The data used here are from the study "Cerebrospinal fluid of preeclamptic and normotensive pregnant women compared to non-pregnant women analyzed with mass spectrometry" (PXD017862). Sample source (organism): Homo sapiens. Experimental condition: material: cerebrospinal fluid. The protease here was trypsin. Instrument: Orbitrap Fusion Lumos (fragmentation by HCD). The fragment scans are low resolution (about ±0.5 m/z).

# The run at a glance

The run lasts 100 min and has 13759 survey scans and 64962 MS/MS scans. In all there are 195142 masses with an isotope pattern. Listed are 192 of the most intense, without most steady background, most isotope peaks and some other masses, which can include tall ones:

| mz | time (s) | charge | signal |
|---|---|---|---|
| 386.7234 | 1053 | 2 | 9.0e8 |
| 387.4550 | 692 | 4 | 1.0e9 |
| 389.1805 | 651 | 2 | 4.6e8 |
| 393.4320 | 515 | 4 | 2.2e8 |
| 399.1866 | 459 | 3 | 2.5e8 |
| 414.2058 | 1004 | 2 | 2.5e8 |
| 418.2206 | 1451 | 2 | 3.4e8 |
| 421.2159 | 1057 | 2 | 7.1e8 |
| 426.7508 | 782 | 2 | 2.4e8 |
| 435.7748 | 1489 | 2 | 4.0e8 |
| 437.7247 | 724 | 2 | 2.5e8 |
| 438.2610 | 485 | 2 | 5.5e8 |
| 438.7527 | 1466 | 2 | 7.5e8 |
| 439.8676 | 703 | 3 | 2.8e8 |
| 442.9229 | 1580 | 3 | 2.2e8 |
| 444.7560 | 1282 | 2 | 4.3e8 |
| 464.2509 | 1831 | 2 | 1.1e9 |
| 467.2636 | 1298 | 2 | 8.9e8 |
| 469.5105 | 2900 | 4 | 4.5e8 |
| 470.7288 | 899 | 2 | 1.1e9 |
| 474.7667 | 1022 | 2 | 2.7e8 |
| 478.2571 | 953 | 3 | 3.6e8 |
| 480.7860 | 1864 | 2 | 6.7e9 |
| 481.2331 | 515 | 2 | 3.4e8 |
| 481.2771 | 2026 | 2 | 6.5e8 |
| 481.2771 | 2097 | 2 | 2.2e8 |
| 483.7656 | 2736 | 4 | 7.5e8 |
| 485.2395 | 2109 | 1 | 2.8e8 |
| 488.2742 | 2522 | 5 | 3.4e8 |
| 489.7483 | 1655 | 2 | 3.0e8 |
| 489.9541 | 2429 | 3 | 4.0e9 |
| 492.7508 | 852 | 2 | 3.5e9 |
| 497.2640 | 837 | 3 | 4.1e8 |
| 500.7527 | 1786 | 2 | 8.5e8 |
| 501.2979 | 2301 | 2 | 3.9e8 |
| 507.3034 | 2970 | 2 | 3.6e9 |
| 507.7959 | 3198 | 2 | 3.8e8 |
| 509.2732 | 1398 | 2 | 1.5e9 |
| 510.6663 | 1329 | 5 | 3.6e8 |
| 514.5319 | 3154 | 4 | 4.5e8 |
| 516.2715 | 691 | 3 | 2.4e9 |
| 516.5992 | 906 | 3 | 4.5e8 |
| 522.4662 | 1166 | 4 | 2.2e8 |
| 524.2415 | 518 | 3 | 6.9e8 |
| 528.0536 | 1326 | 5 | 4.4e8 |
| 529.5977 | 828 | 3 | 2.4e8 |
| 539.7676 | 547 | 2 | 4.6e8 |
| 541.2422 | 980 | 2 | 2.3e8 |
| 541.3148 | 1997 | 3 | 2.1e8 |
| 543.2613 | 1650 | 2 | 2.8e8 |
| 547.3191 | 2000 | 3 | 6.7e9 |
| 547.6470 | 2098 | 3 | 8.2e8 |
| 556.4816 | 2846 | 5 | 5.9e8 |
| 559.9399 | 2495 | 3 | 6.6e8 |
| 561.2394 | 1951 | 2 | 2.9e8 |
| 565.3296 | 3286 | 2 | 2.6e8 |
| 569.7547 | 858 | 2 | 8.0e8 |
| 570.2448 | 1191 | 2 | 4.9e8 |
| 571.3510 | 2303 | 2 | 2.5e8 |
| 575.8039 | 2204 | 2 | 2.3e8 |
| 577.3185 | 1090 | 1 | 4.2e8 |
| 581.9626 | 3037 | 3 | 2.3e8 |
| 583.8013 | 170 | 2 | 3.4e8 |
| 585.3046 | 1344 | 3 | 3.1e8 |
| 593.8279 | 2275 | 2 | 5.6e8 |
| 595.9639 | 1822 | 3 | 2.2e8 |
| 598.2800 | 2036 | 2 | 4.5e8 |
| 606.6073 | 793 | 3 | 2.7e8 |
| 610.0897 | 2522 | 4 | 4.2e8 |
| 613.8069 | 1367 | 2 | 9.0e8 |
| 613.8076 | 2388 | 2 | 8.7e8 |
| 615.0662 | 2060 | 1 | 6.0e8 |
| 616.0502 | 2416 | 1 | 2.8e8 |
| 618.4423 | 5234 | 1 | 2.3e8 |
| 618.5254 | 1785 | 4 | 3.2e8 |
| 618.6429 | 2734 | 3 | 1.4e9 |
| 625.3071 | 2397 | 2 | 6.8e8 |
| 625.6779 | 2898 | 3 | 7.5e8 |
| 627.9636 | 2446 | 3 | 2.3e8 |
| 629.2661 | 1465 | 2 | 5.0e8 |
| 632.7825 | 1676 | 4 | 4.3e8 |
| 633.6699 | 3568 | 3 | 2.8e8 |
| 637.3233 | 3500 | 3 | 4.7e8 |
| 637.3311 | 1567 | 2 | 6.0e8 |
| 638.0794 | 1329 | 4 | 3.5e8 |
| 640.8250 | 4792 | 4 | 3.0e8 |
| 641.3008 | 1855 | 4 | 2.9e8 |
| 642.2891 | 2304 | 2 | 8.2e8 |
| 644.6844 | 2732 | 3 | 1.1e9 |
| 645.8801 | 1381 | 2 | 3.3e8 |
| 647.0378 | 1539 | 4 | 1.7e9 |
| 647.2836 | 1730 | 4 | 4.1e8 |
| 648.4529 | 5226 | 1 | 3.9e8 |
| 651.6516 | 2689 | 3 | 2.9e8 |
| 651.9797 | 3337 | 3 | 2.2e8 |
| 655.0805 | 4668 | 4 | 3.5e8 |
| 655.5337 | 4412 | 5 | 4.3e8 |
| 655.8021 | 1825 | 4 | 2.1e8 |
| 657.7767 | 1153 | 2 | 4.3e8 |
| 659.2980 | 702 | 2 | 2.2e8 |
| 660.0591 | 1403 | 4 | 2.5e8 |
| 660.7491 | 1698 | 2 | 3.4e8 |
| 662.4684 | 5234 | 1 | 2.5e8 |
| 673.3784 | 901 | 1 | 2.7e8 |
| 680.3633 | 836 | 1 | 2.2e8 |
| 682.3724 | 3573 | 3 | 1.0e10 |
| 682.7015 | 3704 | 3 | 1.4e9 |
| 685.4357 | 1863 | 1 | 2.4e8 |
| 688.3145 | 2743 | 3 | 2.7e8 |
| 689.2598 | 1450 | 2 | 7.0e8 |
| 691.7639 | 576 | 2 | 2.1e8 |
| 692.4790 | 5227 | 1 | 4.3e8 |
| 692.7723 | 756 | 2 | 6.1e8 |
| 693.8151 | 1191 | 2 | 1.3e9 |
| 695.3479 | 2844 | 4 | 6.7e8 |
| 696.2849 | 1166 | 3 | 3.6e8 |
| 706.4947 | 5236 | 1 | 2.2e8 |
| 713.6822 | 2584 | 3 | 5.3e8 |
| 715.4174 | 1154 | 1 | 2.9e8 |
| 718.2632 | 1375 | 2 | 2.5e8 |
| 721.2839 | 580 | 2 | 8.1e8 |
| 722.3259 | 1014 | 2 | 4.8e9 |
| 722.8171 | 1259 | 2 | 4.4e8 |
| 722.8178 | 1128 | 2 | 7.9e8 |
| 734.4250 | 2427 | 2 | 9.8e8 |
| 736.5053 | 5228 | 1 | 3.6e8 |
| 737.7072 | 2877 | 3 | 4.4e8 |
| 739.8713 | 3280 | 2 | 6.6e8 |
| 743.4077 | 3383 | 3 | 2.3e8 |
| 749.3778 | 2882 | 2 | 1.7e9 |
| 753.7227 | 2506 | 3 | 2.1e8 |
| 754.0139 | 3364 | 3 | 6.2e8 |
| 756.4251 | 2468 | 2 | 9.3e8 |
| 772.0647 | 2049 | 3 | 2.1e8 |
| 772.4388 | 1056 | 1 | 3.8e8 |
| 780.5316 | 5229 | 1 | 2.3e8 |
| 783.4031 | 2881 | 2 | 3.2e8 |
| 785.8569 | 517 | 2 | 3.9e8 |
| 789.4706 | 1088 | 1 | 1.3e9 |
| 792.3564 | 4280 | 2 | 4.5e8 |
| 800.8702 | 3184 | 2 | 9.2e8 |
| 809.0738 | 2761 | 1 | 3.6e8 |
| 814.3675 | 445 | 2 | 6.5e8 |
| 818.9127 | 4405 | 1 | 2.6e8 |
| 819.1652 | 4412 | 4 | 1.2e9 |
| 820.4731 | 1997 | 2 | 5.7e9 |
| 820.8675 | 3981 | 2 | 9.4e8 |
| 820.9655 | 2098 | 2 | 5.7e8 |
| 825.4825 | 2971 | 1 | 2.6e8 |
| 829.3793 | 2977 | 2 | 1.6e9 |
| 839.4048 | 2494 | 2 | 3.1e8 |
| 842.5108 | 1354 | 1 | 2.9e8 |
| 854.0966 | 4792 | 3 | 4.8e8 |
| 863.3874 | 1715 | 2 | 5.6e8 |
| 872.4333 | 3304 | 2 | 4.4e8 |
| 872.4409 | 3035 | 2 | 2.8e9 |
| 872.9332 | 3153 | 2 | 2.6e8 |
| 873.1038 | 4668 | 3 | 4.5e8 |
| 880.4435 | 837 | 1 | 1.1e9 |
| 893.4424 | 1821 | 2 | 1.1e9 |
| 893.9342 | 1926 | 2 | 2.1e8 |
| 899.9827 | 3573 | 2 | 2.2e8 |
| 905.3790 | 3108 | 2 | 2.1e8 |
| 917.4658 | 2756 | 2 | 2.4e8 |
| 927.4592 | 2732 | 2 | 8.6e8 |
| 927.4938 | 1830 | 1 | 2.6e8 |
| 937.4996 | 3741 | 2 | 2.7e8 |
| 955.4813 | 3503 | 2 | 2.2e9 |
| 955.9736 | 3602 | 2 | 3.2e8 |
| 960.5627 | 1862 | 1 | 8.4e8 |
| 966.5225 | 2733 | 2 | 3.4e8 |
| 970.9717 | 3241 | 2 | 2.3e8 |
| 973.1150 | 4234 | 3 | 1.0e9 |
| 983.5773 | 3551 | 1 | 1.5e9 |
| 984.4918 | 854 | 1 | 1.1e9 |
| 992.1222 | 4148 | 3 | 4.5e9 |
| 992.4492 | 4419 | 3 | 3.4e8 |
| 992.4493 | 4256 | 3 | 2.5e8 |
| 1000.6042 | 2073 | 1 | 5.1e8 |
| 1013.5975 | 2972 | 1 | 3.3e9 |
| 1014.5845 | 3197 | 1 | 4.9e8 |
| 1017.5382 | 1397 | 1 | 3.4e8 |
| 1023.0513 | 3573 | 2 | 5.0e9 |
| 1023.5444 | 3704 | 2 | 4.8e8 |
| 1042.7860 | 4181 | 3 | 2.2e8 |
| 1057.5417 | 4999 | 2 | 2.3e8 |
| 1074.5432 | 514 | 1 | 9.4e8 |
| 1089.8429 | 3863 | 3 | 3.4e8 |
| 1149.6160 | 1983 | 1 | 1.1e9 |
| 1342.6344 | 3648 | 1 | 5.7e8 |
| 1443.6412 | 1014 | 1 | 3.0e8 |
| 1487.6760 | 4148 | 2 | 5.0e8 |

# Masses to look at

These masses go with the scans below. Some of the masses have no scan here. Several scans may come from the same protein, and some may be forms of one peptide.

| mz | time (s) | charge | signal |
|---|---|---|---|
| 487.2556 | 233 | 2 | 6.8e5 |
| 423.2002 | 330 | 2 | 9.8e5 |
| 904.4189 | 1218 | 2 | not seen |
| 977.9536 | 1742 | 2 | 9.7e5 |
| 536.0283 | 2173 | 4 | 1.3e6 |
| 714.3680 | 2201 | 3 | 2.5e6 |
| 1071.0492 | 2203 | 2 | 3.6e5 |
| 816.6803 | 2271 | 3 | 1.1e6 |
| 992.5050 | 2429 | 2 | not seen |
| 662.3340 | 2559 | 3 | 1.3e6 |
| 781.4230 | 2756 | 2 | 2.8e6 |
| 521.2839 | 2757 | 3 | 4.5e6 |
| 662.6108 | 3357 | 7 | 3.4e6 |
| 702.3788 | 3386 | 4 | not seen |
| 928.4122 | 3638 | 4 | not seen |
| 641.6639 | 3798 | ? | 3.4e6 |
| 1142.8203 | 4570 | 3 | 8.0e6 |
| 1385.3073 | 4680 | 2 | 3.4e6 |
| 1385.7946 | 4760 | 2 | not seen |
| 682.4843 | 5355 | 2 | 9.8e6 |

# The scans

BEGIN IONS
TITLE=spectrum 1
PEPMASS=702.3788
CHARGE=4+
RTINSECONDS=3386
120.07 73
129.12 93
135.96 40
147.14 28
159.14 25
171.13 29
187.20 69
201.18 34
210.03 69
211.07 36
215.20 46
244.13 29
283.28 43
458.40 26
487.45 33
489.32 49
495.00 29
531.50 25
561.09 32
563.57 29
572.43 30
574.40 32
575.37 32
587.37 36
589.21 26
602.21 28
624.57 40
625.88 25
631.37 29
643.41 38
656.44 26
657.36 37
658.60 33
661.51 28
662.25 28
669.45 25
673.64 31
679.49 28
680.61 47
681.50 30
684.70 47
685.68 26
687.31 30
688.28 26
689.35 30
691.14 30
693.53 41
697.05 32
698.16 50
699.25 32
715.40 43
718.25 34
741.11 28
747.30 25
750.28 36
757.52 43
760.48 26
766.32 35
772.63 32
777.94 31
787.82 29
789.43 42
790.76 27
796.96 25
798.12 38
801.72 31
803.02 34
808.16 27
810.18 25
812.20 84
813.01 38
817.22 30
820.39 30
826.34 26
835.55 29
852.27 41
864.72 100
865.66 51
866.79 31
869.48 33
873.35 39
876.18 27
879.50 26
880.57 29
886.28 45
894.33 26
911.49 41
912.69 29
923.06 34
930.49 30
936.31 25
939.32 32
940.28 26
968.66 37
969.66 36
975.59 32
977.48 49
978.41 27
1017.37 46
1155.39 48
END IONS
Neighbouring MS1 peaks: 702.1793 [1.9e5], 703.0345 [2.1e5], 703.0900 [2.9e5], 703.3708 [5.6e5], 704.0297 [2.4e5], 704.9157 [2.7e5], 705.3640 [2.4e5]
Peak assignments: 487.45 -> y4+, 602.21 -> y5+, 715.40 -> y6+, 812.20 -> y14++, 968.66 -> y17++, 1155.39 -> y20++, 864.72 -> y23+++, 215.20 -> b2+, 757.52 -> b7+, 669.45 -> b13++, 852.27 -> b16++, 187.20 -> a2+, 135.96 -> immonium Y
Peptide matches:
1) ITPGKPYILTVPGHLDEMQLDIQAR with an M+1 precursor [likely, 75%]
2) ITPGKPYILTVPGHLDEMQ[+0.9840]LDIQAR [long shot, 10%]
Deamidation and a 13C precursor both add about 1 Da.
Source protein: Complement C4-B (C4B, P0C0L5) (or a close relative)

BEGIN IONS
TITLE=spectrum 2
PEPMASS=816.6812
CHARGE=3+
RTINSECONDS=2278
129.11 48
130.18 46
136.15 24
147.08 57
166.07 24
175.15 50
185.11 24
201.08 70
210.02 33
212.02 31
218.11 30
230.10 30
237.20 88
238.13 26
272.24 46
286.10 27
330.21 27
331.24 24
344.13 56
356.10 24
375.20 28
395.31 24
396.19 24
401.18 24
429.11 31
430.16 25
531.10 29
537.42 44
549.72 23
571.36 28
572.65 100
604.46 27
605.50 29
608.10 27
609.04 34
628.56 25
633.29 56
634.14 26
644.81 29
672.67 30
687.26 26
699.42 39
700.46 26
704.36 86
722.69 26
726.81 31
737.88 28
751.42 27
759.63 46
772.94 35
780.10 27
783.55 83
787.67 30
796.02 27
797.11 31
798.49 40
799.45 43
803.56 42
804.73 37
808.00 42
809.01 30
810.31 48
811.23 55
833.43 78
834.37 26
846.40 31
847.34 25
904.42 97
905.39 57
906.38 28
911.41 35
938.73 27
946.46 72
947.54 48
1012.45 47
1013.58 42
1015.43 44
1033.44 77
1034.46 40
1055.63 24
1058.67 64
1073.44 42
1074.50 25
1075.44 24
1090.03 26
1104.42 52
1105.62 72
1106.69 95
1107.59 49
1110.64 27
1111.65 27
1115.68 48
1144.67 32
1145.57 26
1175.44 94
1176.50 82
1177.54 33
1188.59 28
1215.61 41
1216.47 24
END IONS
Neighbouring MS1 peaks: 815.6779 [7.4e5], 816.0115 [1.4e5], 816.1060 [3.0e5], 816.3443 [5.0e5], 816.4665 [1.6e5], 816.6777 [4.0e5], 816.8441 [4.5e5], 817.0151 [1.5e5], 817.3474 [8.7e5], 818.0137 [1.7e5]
Peak assignments: 175.15 -> y1+, 375.20 -> y3+, 633.29 -> y5+, 704.36 -> y6+, 833.43 -> y7+, 904.42 -> y8+, 1033.44 -> y9+, 1104.42 -> y10+, 571.36 -> b5+, 1073.44 -> b9+, 537.42 -> b9++, 1215.61 -> b11+, 672.67 -> b12++, 772.94 -> b14++, 687.26 -> y6-NH3+, 634.14 -> y5+ isotope, 834.37 -> y7+ isotope, 905.39 -> y8+ isotope, 1034.46 -> y9+ isotope, 1074.50 -> b9+ isotope, 1216.47 -> b11+ isotope
Peptide matches:
1) ERVGEEDEEAAEAEAEAEEAER [near certain, 99%]
Source protein: Neurosecretory protein VGF (VGF, O15240)

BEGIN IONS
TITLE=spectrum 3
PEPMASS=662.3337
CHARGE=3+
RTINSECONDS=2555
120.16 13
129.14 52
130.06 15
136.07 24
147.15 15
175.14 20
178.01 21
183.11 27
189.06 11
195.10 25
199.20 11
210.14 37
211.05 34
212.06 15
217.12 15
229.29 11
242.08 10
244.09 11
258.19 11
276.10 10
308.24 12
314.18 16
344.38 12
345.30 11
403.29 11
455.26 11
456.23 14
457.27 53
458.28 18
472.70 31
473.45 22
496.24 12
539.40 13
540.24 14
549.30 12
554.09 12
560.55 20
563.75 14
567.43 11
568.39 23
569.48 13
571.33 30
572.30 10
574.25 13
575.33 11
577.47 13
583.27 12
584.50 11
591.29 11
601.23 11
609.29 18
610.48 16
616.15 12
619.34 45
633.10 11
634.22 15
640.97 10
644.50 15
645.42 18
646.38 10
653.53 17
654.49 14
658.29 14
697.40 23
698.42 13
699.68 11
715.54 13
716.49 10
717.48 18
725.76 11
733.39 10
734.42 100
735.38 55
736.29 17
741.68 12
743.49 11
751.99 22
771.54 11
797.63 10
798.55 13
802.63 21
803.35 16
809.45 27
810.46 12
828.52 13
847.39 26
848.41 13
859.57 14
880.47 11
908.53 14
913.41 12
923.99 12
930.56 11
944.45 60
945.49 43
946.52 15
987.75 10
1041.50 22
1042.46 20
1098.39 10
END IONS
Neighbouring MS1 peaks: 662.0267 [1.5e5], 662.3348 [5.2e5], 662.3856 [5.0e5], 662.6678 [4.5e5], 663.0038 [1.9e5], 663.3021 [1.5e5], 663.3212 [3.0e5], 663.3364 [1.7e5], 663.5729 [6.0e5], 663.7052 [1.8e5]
Peak assignments: 175.14 -> y1+, 457.27 -> y4+, 571.33 -> y5+, 734.42 -> y6+, 847.39 -> y7+, 944.45 -> y8+, 472.70 -> y8++, 195.10 -> b2+, 308.24 -> b3+, 455.26 -> b4+, 568.39 -> b5+, 697.40 -> b6+, 913.41 -> b8+, 1041.50 -> b9+, 120.16 -> immonium F, 136.07 -> immonium Y, 458.28 -> y4+ isotope, 572.30 -> y5+ isotope, 698.42 -> b6+ isotope, 735.38 -> y6+ isotope, 848.41 -> y7+ isotope, 945.49 -> y8+ isotope
Peptide matches:
1) GHLFLQ[+0.9840]TDQPIYNPGQR [very likely, 95%]
Source protein: Complement C4-B (C4B, P0C0L5) (or a close relative)

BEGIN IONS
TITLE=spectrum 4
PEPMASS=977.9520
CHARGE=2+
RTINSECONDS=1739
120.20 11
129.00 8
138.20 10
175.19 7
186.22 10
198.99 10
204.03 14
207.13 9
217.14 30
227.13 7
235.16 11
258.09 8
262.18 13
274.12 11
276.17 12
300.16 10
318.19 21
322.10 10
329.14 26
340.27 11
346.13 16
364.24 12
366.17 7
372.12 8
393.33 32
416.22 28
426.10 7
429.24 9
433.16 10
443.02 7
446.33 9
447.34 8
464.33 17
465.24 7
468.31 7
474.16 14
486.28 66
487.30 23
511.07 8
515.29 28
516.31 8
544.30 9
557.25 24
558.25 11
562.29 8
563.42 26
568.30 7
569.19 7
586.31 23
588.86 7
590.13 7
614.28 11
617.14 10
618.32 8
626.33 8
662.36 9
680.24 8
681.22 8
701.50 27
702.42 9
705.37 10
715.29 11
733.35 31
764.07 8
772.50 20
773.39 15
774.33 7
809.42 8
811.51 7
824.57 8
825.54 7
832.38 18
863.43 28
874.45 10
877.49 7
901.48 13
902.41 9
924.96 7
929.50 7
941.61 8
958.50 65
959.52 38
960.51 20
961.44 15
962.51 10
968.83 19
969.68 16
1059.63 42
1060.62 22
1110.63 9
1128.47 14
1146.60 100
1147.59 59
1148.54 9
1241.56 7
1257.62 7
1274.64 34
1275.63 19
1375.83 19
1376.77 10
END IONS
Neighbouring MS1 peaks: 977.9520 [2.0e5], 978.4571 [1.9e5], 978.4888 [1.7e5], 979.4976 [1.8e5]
Peak assignments: 175.19 -> y1+, 329.14 -> y3+, 416.22 -> y4+, 515.29 -> y5+, 614.28 -> y6+, 701.50 -> y7+, 772.50 -> y8+, 901.48 -> y9+, 958.50 -> y10+, 1059.63 -> y11+, 1146.60 -> y12+, 1274.64 -> y13+, 1375.83 -> y14+, 235.16 -> b2+, 364.24 -> b3+, 465.24 -> b4+, 681.22 -> b6+, 809.42 -> b7+, 941.61 -> y10-NH3+, 1257.62 -> y13-NH3+, 217.14 -> b2-H2O+, 346.13 -> b3-H2O+, 562.29 -> b5-H2O+, 207.13 -> a2+, 968.83 -> parent-H2O++, 516.31 -> y5+ isotope, 702.42 -> y7+ isotope, 902.41 -> y9+ isotope, 959.52 -> y10+ isotope, 1060.62 -> y11+ isotope, 1147.59 -> y12+ isotope, 1275.63 -> y13+ isotope, 1376.77 -> y14+ isotope
Peptide matches:
1) FSETDTQSTGEASVVSGPR [near certain, 99%]
Source protein: Sodium/potassium/calcium exchanger 2 (SLC24A2, Q9UI40)

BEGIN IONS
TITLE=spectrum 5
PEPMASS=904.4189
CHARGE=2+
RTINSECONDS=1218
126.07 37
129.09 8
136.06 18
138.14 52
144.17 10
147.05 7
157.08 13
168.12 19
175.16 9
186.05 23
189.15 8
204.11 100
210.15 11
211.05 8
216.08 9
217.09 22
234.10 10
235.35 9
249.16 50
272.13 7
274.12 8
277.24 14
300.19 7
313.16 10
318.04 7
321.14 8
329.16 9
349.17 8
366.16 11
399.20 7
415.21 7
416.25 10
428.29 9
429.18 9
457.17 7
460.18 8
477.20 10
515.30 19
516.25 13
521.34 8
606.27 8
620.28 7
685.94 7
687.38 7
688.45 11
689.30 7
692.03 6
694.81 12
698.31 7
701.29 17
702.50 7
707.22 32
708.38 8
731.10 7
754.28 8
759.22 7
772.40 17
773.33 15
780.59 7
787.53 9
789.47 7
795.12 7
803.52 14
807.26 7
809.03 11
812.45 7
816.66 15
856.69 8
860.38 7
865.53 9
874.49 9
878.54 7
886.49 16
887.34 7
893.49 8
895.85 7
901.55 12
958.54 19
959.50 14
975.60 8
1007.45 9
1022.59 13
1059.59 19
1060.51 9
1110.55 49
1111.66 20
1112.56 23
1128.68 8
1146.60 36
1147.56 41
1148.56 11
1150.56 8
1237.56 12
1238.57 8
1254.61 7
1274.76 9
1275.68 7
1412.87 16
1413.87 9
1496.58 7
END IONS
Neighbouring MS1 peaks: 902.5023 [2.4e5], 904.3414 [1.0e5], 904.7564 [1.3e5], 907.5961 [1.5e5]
Against scan 4, the neutral mass is about 147.07 Da lighter. The peaks in common include scan 4's y5+, y7+, y8+, y9+, y10+, y11+, y12+ and y13+. Moved by the same mass: that scan's b3+ to 217.09 (b2+ here), b4+ to 318.04 (b3+ here).
Peak assignments: 175.16 -> y1+, 272.13 -> y2+, 329.16 -> y3+, 416.25 -> y4+, 515.30 -> y5+, 701.29 -> y7+, 772.40 -> y8+, 901.55 -> y9+, 958.54 -> y10+, 1059.59 -> y11+, 1146.60 -> y12+, 1274.76 -> y13+, 688.45 -> y14++, 217.09 -> b2+, 318.04 -> b3+, 157.08 -> y1-H2O+, 399.20 -> y4-NH3+, 521.34 -> y11-H2O++, 1128.68 -> y12-H2O+, 300.19 -> b3-H2O+, 415.21 -> b4-H2O+, 189.15 -> a2+, 959.50 -> y10+ isotope, 1060.51 -> y11+ isotope
Peptide matches:
1) SETDTQSTGEASVVSGPR [near certain, 99%]
Source protein: Sodium/potassium/calcium exchanger 2 (SLC24A2, Q9UI40)

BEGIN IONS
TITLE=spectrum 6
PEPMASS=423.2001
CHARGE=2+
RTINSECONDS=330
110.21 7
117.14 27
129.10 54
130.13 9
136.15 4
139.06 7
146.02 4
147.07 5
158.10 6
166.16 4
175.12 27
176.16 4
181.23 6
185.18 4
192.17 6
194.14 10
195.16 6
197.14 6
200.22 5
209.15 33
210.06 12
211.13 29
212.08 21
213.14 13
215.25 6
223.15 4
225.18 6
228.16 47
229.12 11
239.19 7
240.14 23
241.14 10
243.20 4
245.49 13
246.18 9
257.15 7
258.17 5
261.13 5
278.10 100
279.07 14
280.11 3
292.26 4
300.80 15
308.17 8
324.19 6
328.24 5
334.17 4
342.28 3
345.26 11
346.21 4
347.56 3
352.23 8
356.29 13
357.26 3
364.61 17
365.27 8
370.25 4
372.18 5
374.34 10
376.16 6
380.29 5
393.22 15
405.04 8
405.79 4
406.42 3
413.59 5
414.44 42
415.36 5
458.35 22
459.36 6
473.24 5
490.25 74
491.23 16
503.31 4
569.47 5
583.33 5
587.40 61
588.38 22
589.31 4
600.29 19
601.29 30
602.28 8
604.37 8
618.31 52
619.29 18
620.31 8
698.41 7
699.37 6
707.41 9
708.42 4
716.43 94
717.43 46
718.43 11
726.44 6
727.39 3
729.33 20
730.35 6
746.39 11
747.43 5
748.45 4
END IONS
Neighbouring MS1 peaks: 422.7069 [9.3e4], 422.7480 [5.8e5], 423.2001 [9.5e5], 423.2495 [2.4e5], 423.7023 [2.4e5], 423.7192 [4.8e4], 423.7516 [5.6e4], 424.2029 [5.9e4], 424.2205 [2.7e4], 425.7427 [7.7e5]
Peak assignments: 175.12 -> y1+, 278.10 -> y2+, 393.22 -> y3+, 490.25 -> y4+, 618.31 -> y5+, 746.39 -> y6+, 228.16 -> b2+, 356.29 -> b3+, 158.10 -> y1-NH3+, 261.13 -> y2-NH3+, 376.16 -> y3-NH3+, 473.24 -> y4-NH3+, 600.29 -> y5-H2O+, 601.29 -> y5-NH3+, 729.33 -> y6-NH3+, 211.13 -> b2-NH3+, 200.22 -> a2+, 328.24 -> a3+, 414.44 -> parent-H2O++, 357.26 -> b3+ isotope, 491.23 -> y4+ isotope, 602.28 -> y5-NH3+ isotope, 619.29 -> y5+ isotope, 730.35 -> y6-NH3+ isotope, 747.43 -> y6+ isotope
Peptide matches:
1) VQQPDCR [near certain, 99%]
Source protein: Complement C4-B (C4B, P0C0L5) (or a close relative)

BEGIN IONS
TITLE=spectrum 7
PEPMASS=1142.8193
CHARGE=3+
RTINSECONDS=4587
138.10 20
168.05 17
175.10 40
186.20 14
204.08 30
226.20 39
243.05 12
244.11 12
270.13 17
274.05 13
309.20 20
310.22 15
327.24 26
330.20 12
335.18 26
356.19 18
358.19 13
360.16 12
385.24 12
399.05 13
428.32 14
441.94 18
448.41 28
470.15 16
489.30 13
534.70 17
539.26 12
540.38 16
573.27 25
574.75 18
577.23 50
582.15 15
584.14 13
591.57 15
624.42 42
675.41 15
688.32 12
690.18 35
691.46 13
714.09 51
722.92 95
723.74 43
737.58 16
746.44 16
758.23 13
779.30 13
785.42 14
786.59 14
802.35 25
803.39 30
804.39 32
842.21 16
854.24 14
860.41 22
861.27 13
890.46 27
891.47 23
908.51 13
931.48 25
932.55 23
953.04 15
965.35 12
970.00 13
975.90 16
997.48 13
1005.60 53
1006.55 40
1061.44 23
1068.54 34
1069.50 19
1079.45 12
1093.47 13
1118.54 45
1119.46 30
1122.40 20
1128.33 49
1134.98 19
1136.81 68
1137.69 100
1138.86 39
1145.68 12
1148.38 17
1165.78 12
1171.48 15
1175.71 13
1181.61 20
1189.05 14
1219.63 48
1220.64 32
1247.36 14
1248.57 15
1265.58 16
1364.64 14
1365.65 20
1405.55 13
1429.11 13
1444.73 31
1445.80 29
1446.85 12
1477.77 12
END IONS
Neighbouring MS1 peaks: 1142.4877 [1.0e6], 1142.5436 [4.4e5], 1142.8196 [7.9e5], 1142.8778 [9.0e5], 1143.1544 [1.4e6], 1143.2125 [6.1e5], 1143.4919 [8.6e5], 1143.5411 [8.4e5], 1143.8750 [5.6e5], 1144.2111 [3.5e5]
Peak assignments: 335.18 -> y3+, 448.41 -> y4+, 577.23 -> y5+, 690.18 -> y6+, 803.39 -> y7+, 890.46 -> y8+, 1005.60 -> y9+, 1118.54 -> y10+, 1219.63 -> y11+, 1444.73 -> y13+, 722.92 -> y13++, 1405.55 -> y25++, 330.20 -> b3+, 746.44 -> b7+, 860.41 -> b9+, 1247.36 -> b12+, 624.42 -> b12++, 470.15 -> b5-H2O+, 842.21 -> b9-H2O+, 785.42 -> y7-H2O+ or b8-H2O+, 1136.81 -> parent-H2O+++, 861.27 -> b9+ isotope, 1006.55 -> y9+ isotope, 1119.46 -> y10+ isotope, 1220.64 -> y11+ isotope, 1445.80 -> y13+ isotope
Peptide matches:
1) EAEGTEEGGEEEDDEEMDPQTIDSLIELSTK with an M+1 precursor [very likely, 90%]
Source protein: Neurosecretory protein VGF (VGF, O15240)

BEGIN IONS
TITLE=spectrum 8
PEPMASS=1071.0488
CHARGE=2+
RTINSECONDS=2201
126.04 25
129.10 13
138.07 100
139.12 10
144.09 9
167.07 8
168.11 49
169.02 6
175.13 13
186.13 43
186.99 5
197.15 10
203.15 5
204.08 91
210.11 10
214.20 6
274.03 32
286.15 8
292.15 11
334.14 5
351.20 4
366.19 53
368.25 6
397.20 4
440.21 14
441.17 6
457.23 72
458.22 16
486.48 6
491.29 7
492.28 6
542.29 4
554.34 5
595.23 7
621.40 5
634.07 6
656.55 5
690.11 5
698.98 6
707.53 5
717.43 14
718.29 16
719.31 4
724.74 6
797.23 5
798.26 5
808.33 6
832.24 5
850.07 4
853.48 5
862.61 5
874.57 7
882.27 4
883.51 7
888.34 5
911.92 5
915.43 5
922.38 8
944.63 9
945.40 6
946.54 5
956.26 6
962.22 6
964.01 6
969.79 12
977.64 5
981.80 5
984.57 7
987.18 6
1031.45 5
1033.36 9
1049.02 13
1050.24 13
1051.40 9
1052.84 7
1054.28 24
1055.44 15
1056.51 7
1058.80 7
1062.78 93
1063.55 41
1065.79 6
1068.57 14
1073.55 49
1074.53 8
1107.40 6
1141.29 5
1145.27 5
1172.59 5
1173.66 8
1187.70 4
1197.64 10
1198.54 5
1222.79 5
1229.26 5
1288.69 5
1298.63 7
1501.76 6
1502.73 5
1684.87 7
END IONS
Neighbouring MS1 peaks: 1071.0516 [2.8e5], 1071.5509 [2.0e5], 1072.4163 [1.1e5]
Relative to scan 3, this peptide measures about 156.10 Da heavier. Recurring here: scan 3's y1+, y4+ and y8+. Shifted by that mass: that scan's b2+ to 351.20 (b3+ here), b9+ to 1197.64 (b10+ here).
Peak assignments: 175.13 -> y1+, 457.23 -> y4+, 944.63 -> y8+, 1073.55 -> y9+, 214.20 -> b2+, 351.20 -> b3+, 1068.57 -> b9+, 1197.64 -> b10+, 1684.87 -> b14+, 286.15 -> y2-NH3+, 440.21 -> y4-NH3+, 554.34 -> y5-NH3+, 717.43 -> y6-NH3+, 197.15 -> b2-NH3+, 334.14 -> b3-NH3+, 707.53 -> b6-NH3+, 129.10 -> a1+, 186.13 -> a2+, 458.22 -> y4+ isotope, 1074.53 -> y9+ isotope, 1198.54 -> b10+ isotope
Peptide matches:
1) RGHLFLQTDQ[+0.9840]PIYNPGQR [toss-up, 50%]
2) RGHLFLQTDQPIYNPGQ[+0.9840]R [long shot, 15%]
3) RGHLFLQTDQPIYN[+0.9840]PGQR [long shot, 10%]
4) RGHLFLQ[+0.9840]TDQPIYNPGQR [long shot, 5%]
The site of the modification is ambiguous.
Source protein: Complement C4-B (C4B, P0C0L5) (or a close relative), if the peptide is right

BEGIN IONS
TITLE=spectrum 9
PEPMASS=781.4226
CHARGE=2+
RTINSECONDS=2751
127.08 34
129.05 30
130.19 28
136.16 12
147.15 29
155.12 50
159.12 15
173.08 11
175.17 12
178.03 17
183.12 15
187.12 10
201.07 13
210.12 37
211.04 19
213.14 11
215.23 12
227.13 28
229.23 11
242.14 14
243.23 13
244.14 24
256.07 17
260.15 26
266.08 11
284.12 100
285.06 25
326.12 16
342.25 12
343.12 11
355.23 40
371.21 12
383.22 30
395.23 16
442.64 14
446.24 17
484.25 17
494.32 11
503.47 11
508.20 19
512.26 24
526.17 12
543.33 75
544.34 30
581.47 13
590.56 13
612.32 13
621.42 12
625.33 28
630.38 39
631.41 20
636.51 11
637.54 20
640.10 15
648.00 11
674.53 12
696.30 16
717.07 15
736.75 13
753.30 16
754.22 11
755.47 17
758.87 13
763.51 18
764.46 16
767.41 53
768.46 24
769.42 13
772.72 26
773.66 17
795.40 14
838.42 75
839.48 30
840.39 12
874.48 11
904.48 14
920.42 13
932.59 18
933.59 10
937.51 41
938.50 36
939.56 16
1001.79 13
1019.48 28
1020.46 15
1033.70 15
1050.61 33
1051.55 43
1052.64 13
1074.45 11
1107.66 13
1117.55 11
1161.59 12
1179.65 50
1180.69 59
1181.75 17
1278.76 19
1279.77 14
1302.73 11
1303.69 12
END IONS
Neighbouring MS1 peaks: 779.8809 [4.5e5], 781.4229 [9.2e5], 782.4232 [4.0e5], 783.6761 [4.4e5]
Peak assignments: 147.15 -> y1+, 260.15 -> y2+, 446.24 -> y3+, 543.33 -> y4+, 630.38 -> y5+, 767.41 -> y6+, 838.42 -> y7+, 937.51 -> y8+, 1050.61 -> y9+, 1179.65 -> y10+, 590.56 -> y10++, 1278.76 -> y11+, 640.10 -> y11++, 155.12 -> b2+, 284.12 -> b3+, 383.22 -> b4+, 512.26 -> b5+, 625.33 -> b6+, 795.40 -> b8+, 1019.48 -> b10+, 1302.73 -> b12+, 129.05 -> y1-H2O+, 242.14 -> y2-H2O+, 612.32 -> y5-H2O+, 1161.59 -> y10-H2O+, 266.08 -> b3-H2O+, 494.32 -> b5-H2O+, 127.08 -> a2+, 256.07 -> a3+, 355.23 -> a4+, 484.25 -> a5+, 159.12 -> immonium W, 544.34 -> y4+ isotope, 631.41 -> y5+ isotope, 768.46 -> y6+ isotope, 839.48 -> y7+ isotope, 1020.46 -> b10+ isotope, 1279.77 -> y11+ isotope
Peptide matches:
1) GPEVQ[+0.9840]LVAHSPWLK [near certain, 99%]
Source protein: Complement C4-B (C4B, P0C0L5) (or a close relative)

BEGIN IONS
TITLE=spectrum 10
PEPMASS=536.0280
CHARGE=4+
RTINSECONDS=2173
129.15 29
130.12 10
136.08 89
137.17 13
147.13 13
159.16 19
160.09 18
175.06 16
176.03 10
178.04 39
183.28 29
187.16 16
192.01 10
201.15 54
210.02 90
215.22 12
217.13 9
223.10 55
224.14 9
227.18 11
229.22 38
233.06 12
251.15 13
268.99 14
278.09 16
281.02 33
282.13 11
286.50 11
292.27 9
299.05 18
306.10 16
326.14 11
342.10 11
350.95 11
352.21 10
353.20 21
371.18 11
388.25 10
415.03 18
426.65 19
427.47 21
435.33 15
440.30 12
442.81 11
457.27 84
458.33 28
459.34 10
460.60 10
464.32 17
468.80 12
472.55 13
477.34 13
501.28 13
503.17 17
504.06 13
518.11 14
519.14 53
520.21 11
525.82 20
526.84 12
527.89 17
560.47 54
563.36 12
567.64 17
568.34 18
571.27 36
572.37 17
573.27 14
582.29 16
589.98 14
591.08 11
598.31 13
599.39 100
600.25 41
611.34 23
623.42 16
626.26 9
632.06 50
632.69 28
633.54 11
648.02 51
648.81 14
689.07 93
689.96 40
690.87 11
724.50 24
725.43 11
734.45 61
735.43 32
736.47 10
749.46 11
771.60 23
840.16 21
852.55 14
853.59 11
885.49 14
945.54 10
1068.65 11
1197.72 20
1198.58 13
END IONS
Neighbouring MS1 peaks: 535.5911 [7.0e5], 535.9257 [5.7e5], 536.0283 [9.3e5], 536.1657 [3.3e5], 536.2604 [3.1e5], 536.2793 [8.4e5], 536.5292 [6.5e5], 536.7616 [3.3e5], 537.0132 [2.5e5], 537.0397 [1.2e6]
Against scan 3, the neutral mass is about 156.10 Da heavier. The peaks in common include that scan's y1+, y4+, y5+ and y6+. Shifted by that mass: that scan's b3+ to 464.32 (b4+ here), b4+ to 611.34 (b5+ here), b5+ to 724.50 (b6+ here).
Peak assignments: 175.06 -> y1+, 457.27 -> y4+, 229.22 -> y4++, 571.27 -> y5+, 734.45 -> y6+, 464.32 -> b4+, 611.34 -> b5+, 724.50 -> b6+, 852.55 -> b7+, 477.34 -> b8++, 1068.65 -> b9+, 599.39 -> b10++, 648.02 -> b11++, 129.15 -> a1+, 136.08 -> immonium Y, 458.33 -> y4+ isotope, 572.37 -> y5+ isotope, 725.43 -> b6+ isotope, 735.43 -> y6+ isotope
Peptide matches:
1) RGHLFLQTDQ[+0.9840]PIYNPGQR [likely, 80%]
2) RGHLFLQ[+0.9840]TDQPIYNPGQR [long shot, 5%]
The site of the modification is ambiguous.
Source protein: Complement C4-B (C4B, P0C0L5) (or a close relative)

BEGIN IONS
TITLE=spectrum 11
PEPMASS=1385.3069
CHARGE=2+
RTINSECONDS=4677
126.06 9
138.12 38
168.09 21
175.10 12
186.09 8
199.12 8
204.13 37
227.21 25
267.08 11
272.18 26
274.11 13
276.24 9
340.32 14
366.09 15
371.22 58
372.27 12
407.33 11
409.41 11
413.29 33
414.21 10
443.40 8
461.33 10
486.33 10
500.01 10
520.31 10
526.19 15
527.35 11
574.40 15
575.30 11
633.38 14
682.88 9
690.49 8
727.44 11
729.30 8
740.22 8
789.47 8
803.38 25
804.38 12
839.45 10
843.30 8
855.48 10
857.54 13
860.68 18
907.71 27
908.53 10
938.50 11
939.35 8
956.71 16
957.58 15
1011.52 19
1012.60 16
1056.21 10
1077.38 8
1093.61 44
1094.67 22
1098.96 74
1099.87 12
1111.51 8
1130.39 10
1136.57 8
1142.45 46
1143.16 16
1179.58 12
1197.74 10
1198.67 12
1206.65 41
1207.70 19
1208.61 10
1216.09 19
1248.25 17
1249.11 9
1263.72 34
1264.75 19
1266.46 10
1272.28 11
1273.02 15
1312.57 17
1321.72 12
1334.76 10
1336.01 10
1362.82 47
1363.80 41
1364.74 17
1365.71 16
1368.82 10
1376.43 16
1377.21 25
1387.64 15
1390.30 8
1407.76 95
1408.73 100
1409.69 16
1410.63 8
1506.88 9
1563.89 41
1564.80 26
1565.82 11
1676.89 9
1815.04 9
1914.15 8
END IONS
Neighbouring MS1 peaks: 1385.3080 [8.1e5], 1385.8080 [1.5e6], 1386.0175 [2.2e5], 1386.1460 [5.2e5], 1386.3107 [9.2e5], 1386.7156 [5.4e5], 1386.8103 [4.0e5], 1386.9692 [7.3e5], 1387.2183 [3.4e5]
Peak assignments: 175.10 -> y1+, 272.18 -> y2+, 371.22 -> y3+, 486.33 -> y4+, 727.44 -> y6+, 855.48 -> y7+, 1011.52 -> y9+, 1197.74 -> y11+, 1407.76 -> y13+, 1506.88 -> y14+, 1563.89 -> y15+, 1676.89 -> y16+, 907.71 -> y17++, 1098.96 -> y21++, 1142.45 -> y22++, 1272.28 -> y24++, 227.21 -> b2+, 340.32 -> b3+, 574.40 -> b5+, 857.54 -> b8+, 1093.61 -> b10+, 1206.65 -> b11+, 1263.72 -> b12+, 1362.82 -> b13+, 1179.58 -> y11-H2O+, 839.45 -> b8-H2O+, 938.50 -> b9-H2O+, 199.12 -> a2+, 1334.76 -> a13+, 1376.43 -> parent-H2O++, 372.27 -> y3+ isotope, 939.35 -> b9-H2O+ isotope, 1094.67 -> b10+ isotope, 1207.70 -> b11+ isotope, 1264.75 -> b12+ isotope, 1363.80 -> b13+ isotope, 1408.73 -> y13+ isotope, 1564.80 -> y15+ isotope
Peptide matches:
1) LLLFSPSVVHLGVPLSVGVQLQDVPR [near certain, 99%]
Source protein: Complement C4-B (C4B, P0C0L5) (or a close relative)

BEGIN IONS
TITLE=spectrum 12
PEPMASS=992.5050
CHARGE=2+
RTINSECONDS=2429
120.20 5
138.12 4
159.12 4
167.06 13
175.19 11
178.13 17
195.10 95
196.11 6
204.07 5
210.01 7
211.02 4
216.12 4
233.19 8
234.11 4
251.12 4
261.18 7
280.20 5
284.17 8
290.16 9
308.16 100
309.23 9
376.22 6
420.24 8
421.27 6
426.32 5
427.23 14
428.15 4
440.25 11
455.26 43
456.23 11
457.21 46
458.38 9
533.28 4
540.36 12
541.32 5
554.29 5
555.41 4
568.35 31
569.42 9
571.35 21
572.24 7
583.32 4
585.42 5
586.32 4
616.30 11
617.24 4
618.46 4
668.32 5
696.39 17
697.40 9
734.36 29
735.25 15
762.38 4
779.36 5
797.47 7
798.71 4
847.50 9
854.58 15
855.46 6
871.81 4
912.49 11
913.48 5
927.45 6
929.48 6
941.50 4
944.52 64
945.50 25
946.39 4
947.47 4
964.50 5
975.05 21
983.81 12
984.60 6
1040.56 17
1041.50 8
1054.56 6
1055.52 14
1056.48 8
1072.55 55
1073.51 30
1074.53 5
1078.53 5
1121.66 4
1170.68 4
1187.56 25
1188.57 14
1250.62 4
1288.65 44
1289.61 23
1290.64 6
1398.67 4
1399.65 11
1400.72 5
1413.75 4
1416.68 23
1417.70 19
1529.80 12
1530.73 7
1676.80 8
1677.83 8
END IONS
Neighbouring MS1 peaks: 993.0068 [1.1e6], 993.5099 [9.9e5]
Against scan 3, this peptide measures about 0.98 Da lighter. The peaks in common include that scan's b4+, b5+, y1+, y4+, y5+, y6+, y7+ and y8+.
Peak assignments: 175.19 -> y1+, 457.21 -> y4+, 571.35 -> y5+, 734.36 -> y6+, 847.50 -> y7+, 944.52 -> y8+, 1072.55 -> y9+, 1187.56 -> y10+, 1288.65 -> y11+, 1416.68 -> y12+, 1529.80 -> y13+, 1676.80 -> y14+, 195.10 -> b2+, 308.16 -> b3+, 455.26 -> b4+, 568.35 -> b5+, 696.39 -> b6+, 797.47 -> b7+, 912.49 -> b8+, 1040.56 -> b9+, 1250.62 -> b11+, 1413.75 -> b12+, 440.25 -> y4-NH3+, 554.29 -> y5-NH3+, 927.45 -> y8-NH3+, 1054.56 -> y9-H2O+, 1055.52 -> y9-NH3+, 1398.67 -> y12-H2O+, 1399.65 -> y12-NH3+, 290.16 -> b3-H2O+, 779.36 -> b7-H2O+, 167.06 -> a2+, 280.20 -> a3+, 427.23 -> a4+, 540.36 -> a5+, 668.32 -> a6+, 983.81 -> parent-H2O++, 120.20 -> immonium F, 456.23 -> b4+ isotope, 458.38 -> y4+ isotope, 569.42 -> b5+ isotope, 572.24 -> y5+ isotope, 697.40 -> b6+ isotope, 735.25 -> y6+ isotope, 913.48 -> b8+ isotope, 945.50 -> y8+ isotope, 1041.50 -> b9+ isotope, 1056.48 -> y9-NH3+ isotope, 1073.51 -> y9+ isotope, 1188.57 -> y10+ isotope, 1289.61 -> y11+ isotope, 1400.72 -> y12-NH3+ isotope, 1417.70 -> y12+ isotope, 1530.73 -> y13+ isotope, 1677.83 -> y14+ isotope
Peptide matches:
1) GHLFLQTDQPIYNPGQR [near certain, 99%]
Source protein: Complement C4-B (C4B, P0C0L5) (or a close relative)

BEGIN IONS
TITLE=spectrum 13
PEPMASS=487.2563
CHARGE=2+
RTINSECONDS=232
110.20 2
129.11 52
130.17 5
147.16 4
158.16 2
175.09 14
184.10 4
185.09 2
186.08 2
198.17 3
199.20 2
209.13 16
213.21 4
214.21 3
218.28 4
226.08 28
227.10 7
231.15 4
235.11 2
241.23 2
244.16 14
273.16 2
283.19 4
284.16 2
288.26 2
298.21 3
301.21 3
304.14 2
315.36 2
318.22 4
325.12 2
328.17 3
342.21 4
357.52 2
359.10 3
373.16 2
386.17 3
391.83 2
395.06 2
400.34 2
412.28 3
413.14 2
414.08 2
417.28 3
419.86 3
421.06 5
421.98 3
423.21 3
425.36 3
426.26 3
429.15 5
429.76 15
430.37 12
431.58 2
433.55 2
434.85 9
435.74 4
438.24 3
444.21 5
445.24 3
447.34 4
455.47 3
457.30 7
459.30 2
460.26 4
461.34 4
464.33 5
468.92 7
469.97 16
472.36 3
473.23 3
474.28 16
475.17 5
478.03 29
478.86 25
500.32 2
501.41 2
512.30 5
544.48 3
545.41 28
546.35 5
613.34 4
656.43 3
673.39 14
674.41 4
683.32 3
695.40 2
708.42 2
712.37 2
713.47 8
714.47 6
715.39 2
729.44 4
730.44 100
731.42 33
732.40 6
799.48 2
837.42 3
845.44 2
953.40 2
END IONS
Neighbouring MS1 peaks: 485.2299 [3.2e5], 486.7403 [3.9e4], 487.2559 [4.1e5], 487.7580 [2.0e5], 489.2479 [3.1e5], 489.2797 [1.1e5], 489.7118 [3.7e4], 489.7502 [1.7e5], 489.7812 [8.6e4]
Peak assignments: 175.09 -> y1+, 304.14 -> y2+, 417.28 -> y3+, 474.28 -> y4+, 545.41 -> y5+, 673.39 -> y6+, 730.44 -> y7+, 429.76 -> y8++, 244.16 -> b2+, 301.21 -> b3+, 429.15 -> b4+, 500.32 -> b5+, 799.48 -> b8+, 457.30 -> y4-NH3+, 226.08 -> b2-H2O+, 283.19 -> b3-H2O+, 478.03 -> parent-H2O++, 475.17 -> y4+ isotope, 546.35 -> y5+ isotope, 674.41 -> y6+ isotope, 731.42 -> y7+ isotope
Peptide matches:
1) DKGQAGLQ[+0.9840]R [near certain, 99%]
Source protein: Complement C4-B (C4B, P0C0L5) (or a close relative)

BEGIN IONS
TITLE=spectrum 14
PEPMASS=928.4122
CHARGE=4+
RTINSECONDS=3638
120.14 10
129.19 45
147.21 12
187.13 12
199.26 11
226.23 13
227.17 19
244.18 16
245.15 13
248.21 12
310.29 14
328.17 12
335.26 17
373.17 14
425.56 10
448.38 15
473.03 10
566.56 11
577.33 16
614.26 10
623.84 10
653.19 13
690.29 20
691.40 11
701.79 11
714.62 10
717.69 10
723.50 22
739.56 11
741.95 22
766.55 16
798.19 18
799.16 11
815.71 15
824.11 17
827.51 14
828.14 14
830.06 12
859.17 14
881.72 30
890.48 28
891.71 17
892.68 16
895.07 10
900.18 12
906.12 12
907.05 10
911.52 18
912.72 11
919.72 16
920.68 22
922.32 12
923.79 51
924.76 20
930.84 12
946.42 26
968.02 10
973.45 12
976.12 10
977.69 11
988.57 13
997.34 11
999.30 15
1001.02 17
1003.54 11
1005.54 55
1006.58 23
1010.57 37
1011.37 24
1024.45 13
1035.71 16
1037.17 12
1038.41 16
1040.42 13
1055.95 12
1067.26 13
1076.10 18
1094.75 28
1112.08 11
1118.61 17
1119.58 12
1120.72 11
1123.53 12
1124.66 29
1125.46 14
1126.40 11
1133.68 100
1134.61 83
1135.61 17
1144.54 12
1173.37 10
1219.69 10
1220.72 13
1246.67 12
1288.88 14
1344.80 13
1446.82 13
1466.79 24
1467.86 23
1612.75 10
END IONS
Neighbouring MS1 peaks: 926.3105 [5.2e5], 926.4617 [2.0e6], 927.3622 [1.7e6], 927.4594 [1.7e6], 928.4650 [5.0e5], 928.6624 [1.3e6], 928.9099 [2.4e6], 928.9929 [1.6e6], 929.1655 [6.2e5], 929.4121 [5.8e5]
Peak assignments: 147.21 -> y1+, 248.21 -> y2+, 335.26 -> y3+, 448.38 -> y4+, 577.33 -> y5+, 690.29 -> y6+, 890.48 -> y8+, 1005.54 -> y9+, 1118.61 -> y10+, 723.50 -> y13++, 614.26 -> b5+, 1144.54 -> b11+, 701.79 -> b13++, 766.55 -> b14++, 824.11 -> b15++, 881.72 -> b16++, 1010.57 -> b18++, 1076.10 -> b19++, 1133.68 -> b20++, 1246.67 -> b22++, 129.19 -> a1+ or y1-H2O+, 1219.69 -> y11+ or y21++, 923.79 -> parent-H2O++++, 691.40 -> y6+ isotope, 1006.58 -> y9+ isotope, 1119.58 -> y10+ isotope
Peptide matches:
1) RKEAEGTEEGGEEEDDEEMDPQ[+0.9840]TIDSLIELSTK [likely, 75%]
2) RKEAEGTEEGGEEEDDEEMDPQTIDSLIELSTK with an M+1 precursor [long shot, 5%]
Deamidation and a 13C precursor both add about 1 Da.
Source protein: Neurosecretory protein VGF (VGF, O15240), if the peptide is right

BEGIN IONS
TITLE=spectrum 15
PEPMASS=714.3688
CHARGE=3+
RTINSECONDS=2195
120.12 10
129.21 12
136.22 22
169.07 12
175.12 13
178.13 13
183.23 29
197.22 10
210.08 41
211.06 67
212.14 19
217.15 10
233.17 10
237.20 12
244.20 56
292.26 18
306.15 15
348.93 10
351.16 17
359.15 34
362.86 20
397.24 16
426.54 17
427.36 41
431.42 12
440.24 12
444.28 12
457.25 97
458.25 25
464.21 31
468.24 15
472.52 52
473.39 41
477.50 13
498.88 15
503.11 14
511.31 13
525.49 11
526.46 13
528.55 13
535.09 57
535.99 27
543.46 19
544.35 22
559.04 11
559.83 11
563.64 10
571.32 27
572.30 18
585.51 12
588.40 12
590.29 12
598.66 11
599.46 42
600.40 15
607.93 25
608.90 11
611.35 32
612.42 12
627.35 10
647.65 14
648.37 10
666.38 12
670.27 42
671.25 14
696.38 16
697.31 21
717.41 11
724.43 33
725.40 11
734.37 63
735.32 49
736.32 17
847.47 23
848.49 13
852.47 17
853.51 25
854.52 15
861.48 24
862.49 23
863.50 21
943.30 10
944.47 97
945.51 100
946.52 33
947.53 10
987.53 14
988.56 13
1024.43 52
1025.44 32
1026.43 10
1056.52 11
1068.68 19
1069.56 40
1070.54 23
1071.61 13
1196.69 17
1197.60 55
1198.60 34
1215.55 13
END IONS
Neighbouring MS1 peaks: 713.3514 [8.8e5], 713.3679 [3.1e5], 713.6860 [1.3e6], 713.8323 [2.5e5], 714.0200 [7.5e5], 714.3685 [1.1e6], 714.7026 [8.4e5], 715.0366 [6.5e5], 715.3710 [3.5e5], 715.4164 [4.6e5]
Relative to scan 3, the neutral mass is about 156.11 Da heavier. Shared peaks include that scan's y1+, y4+, y5+, y6+, y7+ and y8+. Moved by the same mass: that scan's b2+ to 351.16 (b3+ here), b3+ to 464.21 (b4+ here), b4+ to 611.35 (b5+ here), b5+ to 724.43 (b6+ here), b6+ to 853.51 (b7+ here).
Peak assignments: 175.12 -> y1+, 457.25 -> y4+, 571.32 -> y5+, 734.37 -> y6+, 847.47 -> y7+, 944.47 -> y8+, 351.16 -> b3+, 464.21 -> b4+, 611.35 -> b5+, 306.15 -> b5++, 724.43 -> b6+, 362.86 -> b6++, 853.51 -> b7+, 427.36 -> b7++, 1069.56 -> b9+, 535.09 -> b9++, 1197.60 -> b10+, 599.46 -> b10++, 440.24 -> y4-NH3+, 526.46 -> b9-H2O++, 129.21 -> a1+, 120.12 -> immonium F, 136.22 -> immonium Y, 458.25 -> y4+ isotope, 612.42 -> b5+ isotope, 725.40 -> b6+ isotope, 848.49 -> y7+ isotope, 854.52 -> b7+ isotope, 1070.54 -> b9+ isotope, 1198.60 -> b10+ isotope
Peptide matches:
1) RGHLFLQ[+0.9840]TDQPIYNPGQR [likely, 70%]
2) RGHLFLQTDQ[+0.9840]PIYNPGQR [long shot, 15%]
The site of the modification is ambiguous.
Source protein: Complement C4-B (C4B, P0C0L5) (or a close relative)

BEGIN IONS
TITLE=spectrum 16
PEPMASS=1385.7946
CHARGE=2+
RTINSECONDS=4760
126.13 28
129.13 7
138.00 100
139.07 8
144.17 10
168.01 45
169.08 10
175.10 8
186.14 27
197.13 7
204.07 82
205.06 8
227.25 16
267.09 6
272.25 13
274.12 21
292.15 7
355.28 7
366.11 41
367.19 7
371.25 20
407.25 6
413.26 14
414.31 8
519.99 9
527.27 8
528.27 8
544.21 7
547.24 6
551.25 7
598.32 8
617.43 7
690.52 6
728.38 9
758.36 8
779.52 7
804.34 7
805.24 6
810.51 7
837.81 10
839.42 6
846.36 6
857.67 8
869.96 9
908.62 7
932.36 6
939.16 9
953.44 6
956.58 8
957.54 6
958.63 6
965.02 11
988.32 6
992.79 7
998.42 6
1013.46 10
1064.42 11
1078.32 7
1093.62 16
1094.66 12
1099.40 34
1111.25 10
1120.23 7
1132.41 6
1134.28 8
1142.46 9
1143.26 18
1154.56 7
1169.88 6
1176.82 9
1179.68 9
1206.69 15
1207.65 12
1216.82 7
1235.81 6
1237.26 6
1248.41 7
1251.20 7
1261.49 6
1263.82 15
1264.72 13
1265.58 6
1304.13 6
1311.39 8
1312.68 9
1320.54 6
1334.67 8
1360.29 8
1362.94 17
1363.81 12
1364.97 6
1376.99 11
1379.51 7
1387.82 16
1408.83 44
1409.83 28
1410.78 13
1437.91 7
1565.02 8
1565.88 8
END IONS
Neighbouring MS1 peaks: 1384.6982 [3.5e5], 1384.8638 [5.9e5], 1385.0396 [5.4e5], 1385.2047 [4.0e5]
Against scan 11, this peptide measures about 0.98 Da heavier. The peaks in common include scan 11's b8+, b11+, b12+, b13+, y1+, y2+, y3+ and y21++.
Peak assignments: 175.10 -> y1+, 272.25 -> y2+, 371.25 -> y3+, 728.38 -> y6+, 1408.83 -> y13+, 1565.02 -> y15+, 1099.40 -> y21++, 227.25 -> b2+, 758.36 -> b7+, 857.67 -> b8+, 956.58 -> b9+, 1206.69 -> b11+, 1263.82 -> b12+, 1362.94 -> b13+, 598.32 -> y5-NH3+, 1235.81 -> a12+, 1093.62 -> b10+ or y10-H2O+, 1376.99 -> parent-H2O++, 957.54 -> b9+ isotope, 1207.65 -> b11+ isotope, 1264.72 -> b12+ isotope, 1363.81 -> b13+ isotope, 1409.83 -> y13+ isotope, 1565.88 -> y15+ isotope
Peptide matches:
1) LLLFSPSVVHLGVPLSVGVQLQ[+0.9840]DVPR [very likely, 95%]
Source protein: Complement C4-B (C4B, P0C0L5) (or a close relative)

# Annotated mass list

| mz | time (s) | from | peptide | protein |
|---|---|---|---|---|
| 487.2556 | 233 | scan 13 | DKGQAGLQ[+0.9840]R | C4B (or a close relative) |
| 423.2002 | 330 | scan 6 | VQQPDCR | C4B (or a close relative) |
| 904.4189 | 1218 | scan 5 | SETDTQSTGEASVVSGPR | SLC24A2 |
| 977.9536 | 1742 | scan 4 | FSETDTQSTGEASVVSGPR | SLC24A2 |
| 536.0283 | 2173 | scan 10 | RGHLFLQTDQ[+0.9840]PIYNPGQR (site uncertain) | C4B (or a close relative) |
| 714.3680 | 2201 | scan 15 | RGHLFLQ[+0.9840]TDQPIYNPGQR (site uncertain) | C4B (or a close relative) |
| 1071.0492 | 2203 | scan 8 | RGHLFLQTDQ[+0.9840]PIYNPGQR (uncertain) | C4B (or a close relative), if the peptide is right |
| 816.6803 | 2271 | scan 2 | ERVGEEDEEAAEAEAEAEEAER | VGF |
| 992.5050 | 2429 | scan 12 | GHLFLQTDQPIYNPGQR | C4B (or a close relative) |
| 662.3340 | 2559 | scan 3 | GHLFLQ[+0.9840]TDQPIYNPGQR | C4B (or a close relative) |
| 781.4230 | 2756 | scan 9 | GPEVQ[+0.9840]LVAHSPWLK | C4B (or a close relative) |
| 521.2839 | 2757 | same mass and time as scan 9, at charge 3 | GPEVQ[+0.9840]LVAHSPWLK | C4B (or a close relative) |
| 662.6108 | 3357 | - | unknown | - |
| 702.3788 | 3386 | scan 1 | ITPGKPYILTVPGHLDEMQLDIQAR with an M+1 precursor (uncertain) | C4B (or a close relative) |
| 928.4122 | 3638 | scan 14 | RKEAEGTEEGGEEEDDEEMDPQ[+0.9840]TIDSLIELSTK (uncertain) | VGF, if the peptide is right |
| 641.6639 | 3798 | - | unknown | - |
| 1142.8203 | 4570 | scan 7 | EAEGTEEGGEEEDDEEMDPQTIDSLIELSTK with an M+1 precursor | VGF |
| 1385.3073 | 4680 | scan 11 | LLLFSPSVVHLGVPLSVGVQLQDVPR | C4B (or a close relative) |
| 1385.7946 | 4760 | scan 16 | LLLFSPSVVHLGVPLSVGVQLQ[+0.9840]DVPR | C4B (or a close relative) |
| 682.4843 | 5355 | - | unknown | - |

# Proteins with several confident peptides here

- Scans 1, 3, 6, 9, 10, 11, 12, 13, 15 and 16: 7 peptides of Complement C4-B (C4B, P0C0L5). These scans cover residues 23-48, 105-118, 138-155, 245-269, 723-729 and 748-756 of its 1744 residues. Each could also come from a close relative. Scan 8 may belong here too.
- Scans 2 and 7: 2 peptides of Neurosecretory protein VGF (VGF, O15240). These scans cover residues 376-397 and 431-461 of its 615 residues. Scan 14 may belong here too.
- Scans 4 and 5: 2 peptides of Sodium/potassium/calcium exchanger 2 (SLC24A2, Q9UI40). These scans cover residues 59-77 of its 661 residues.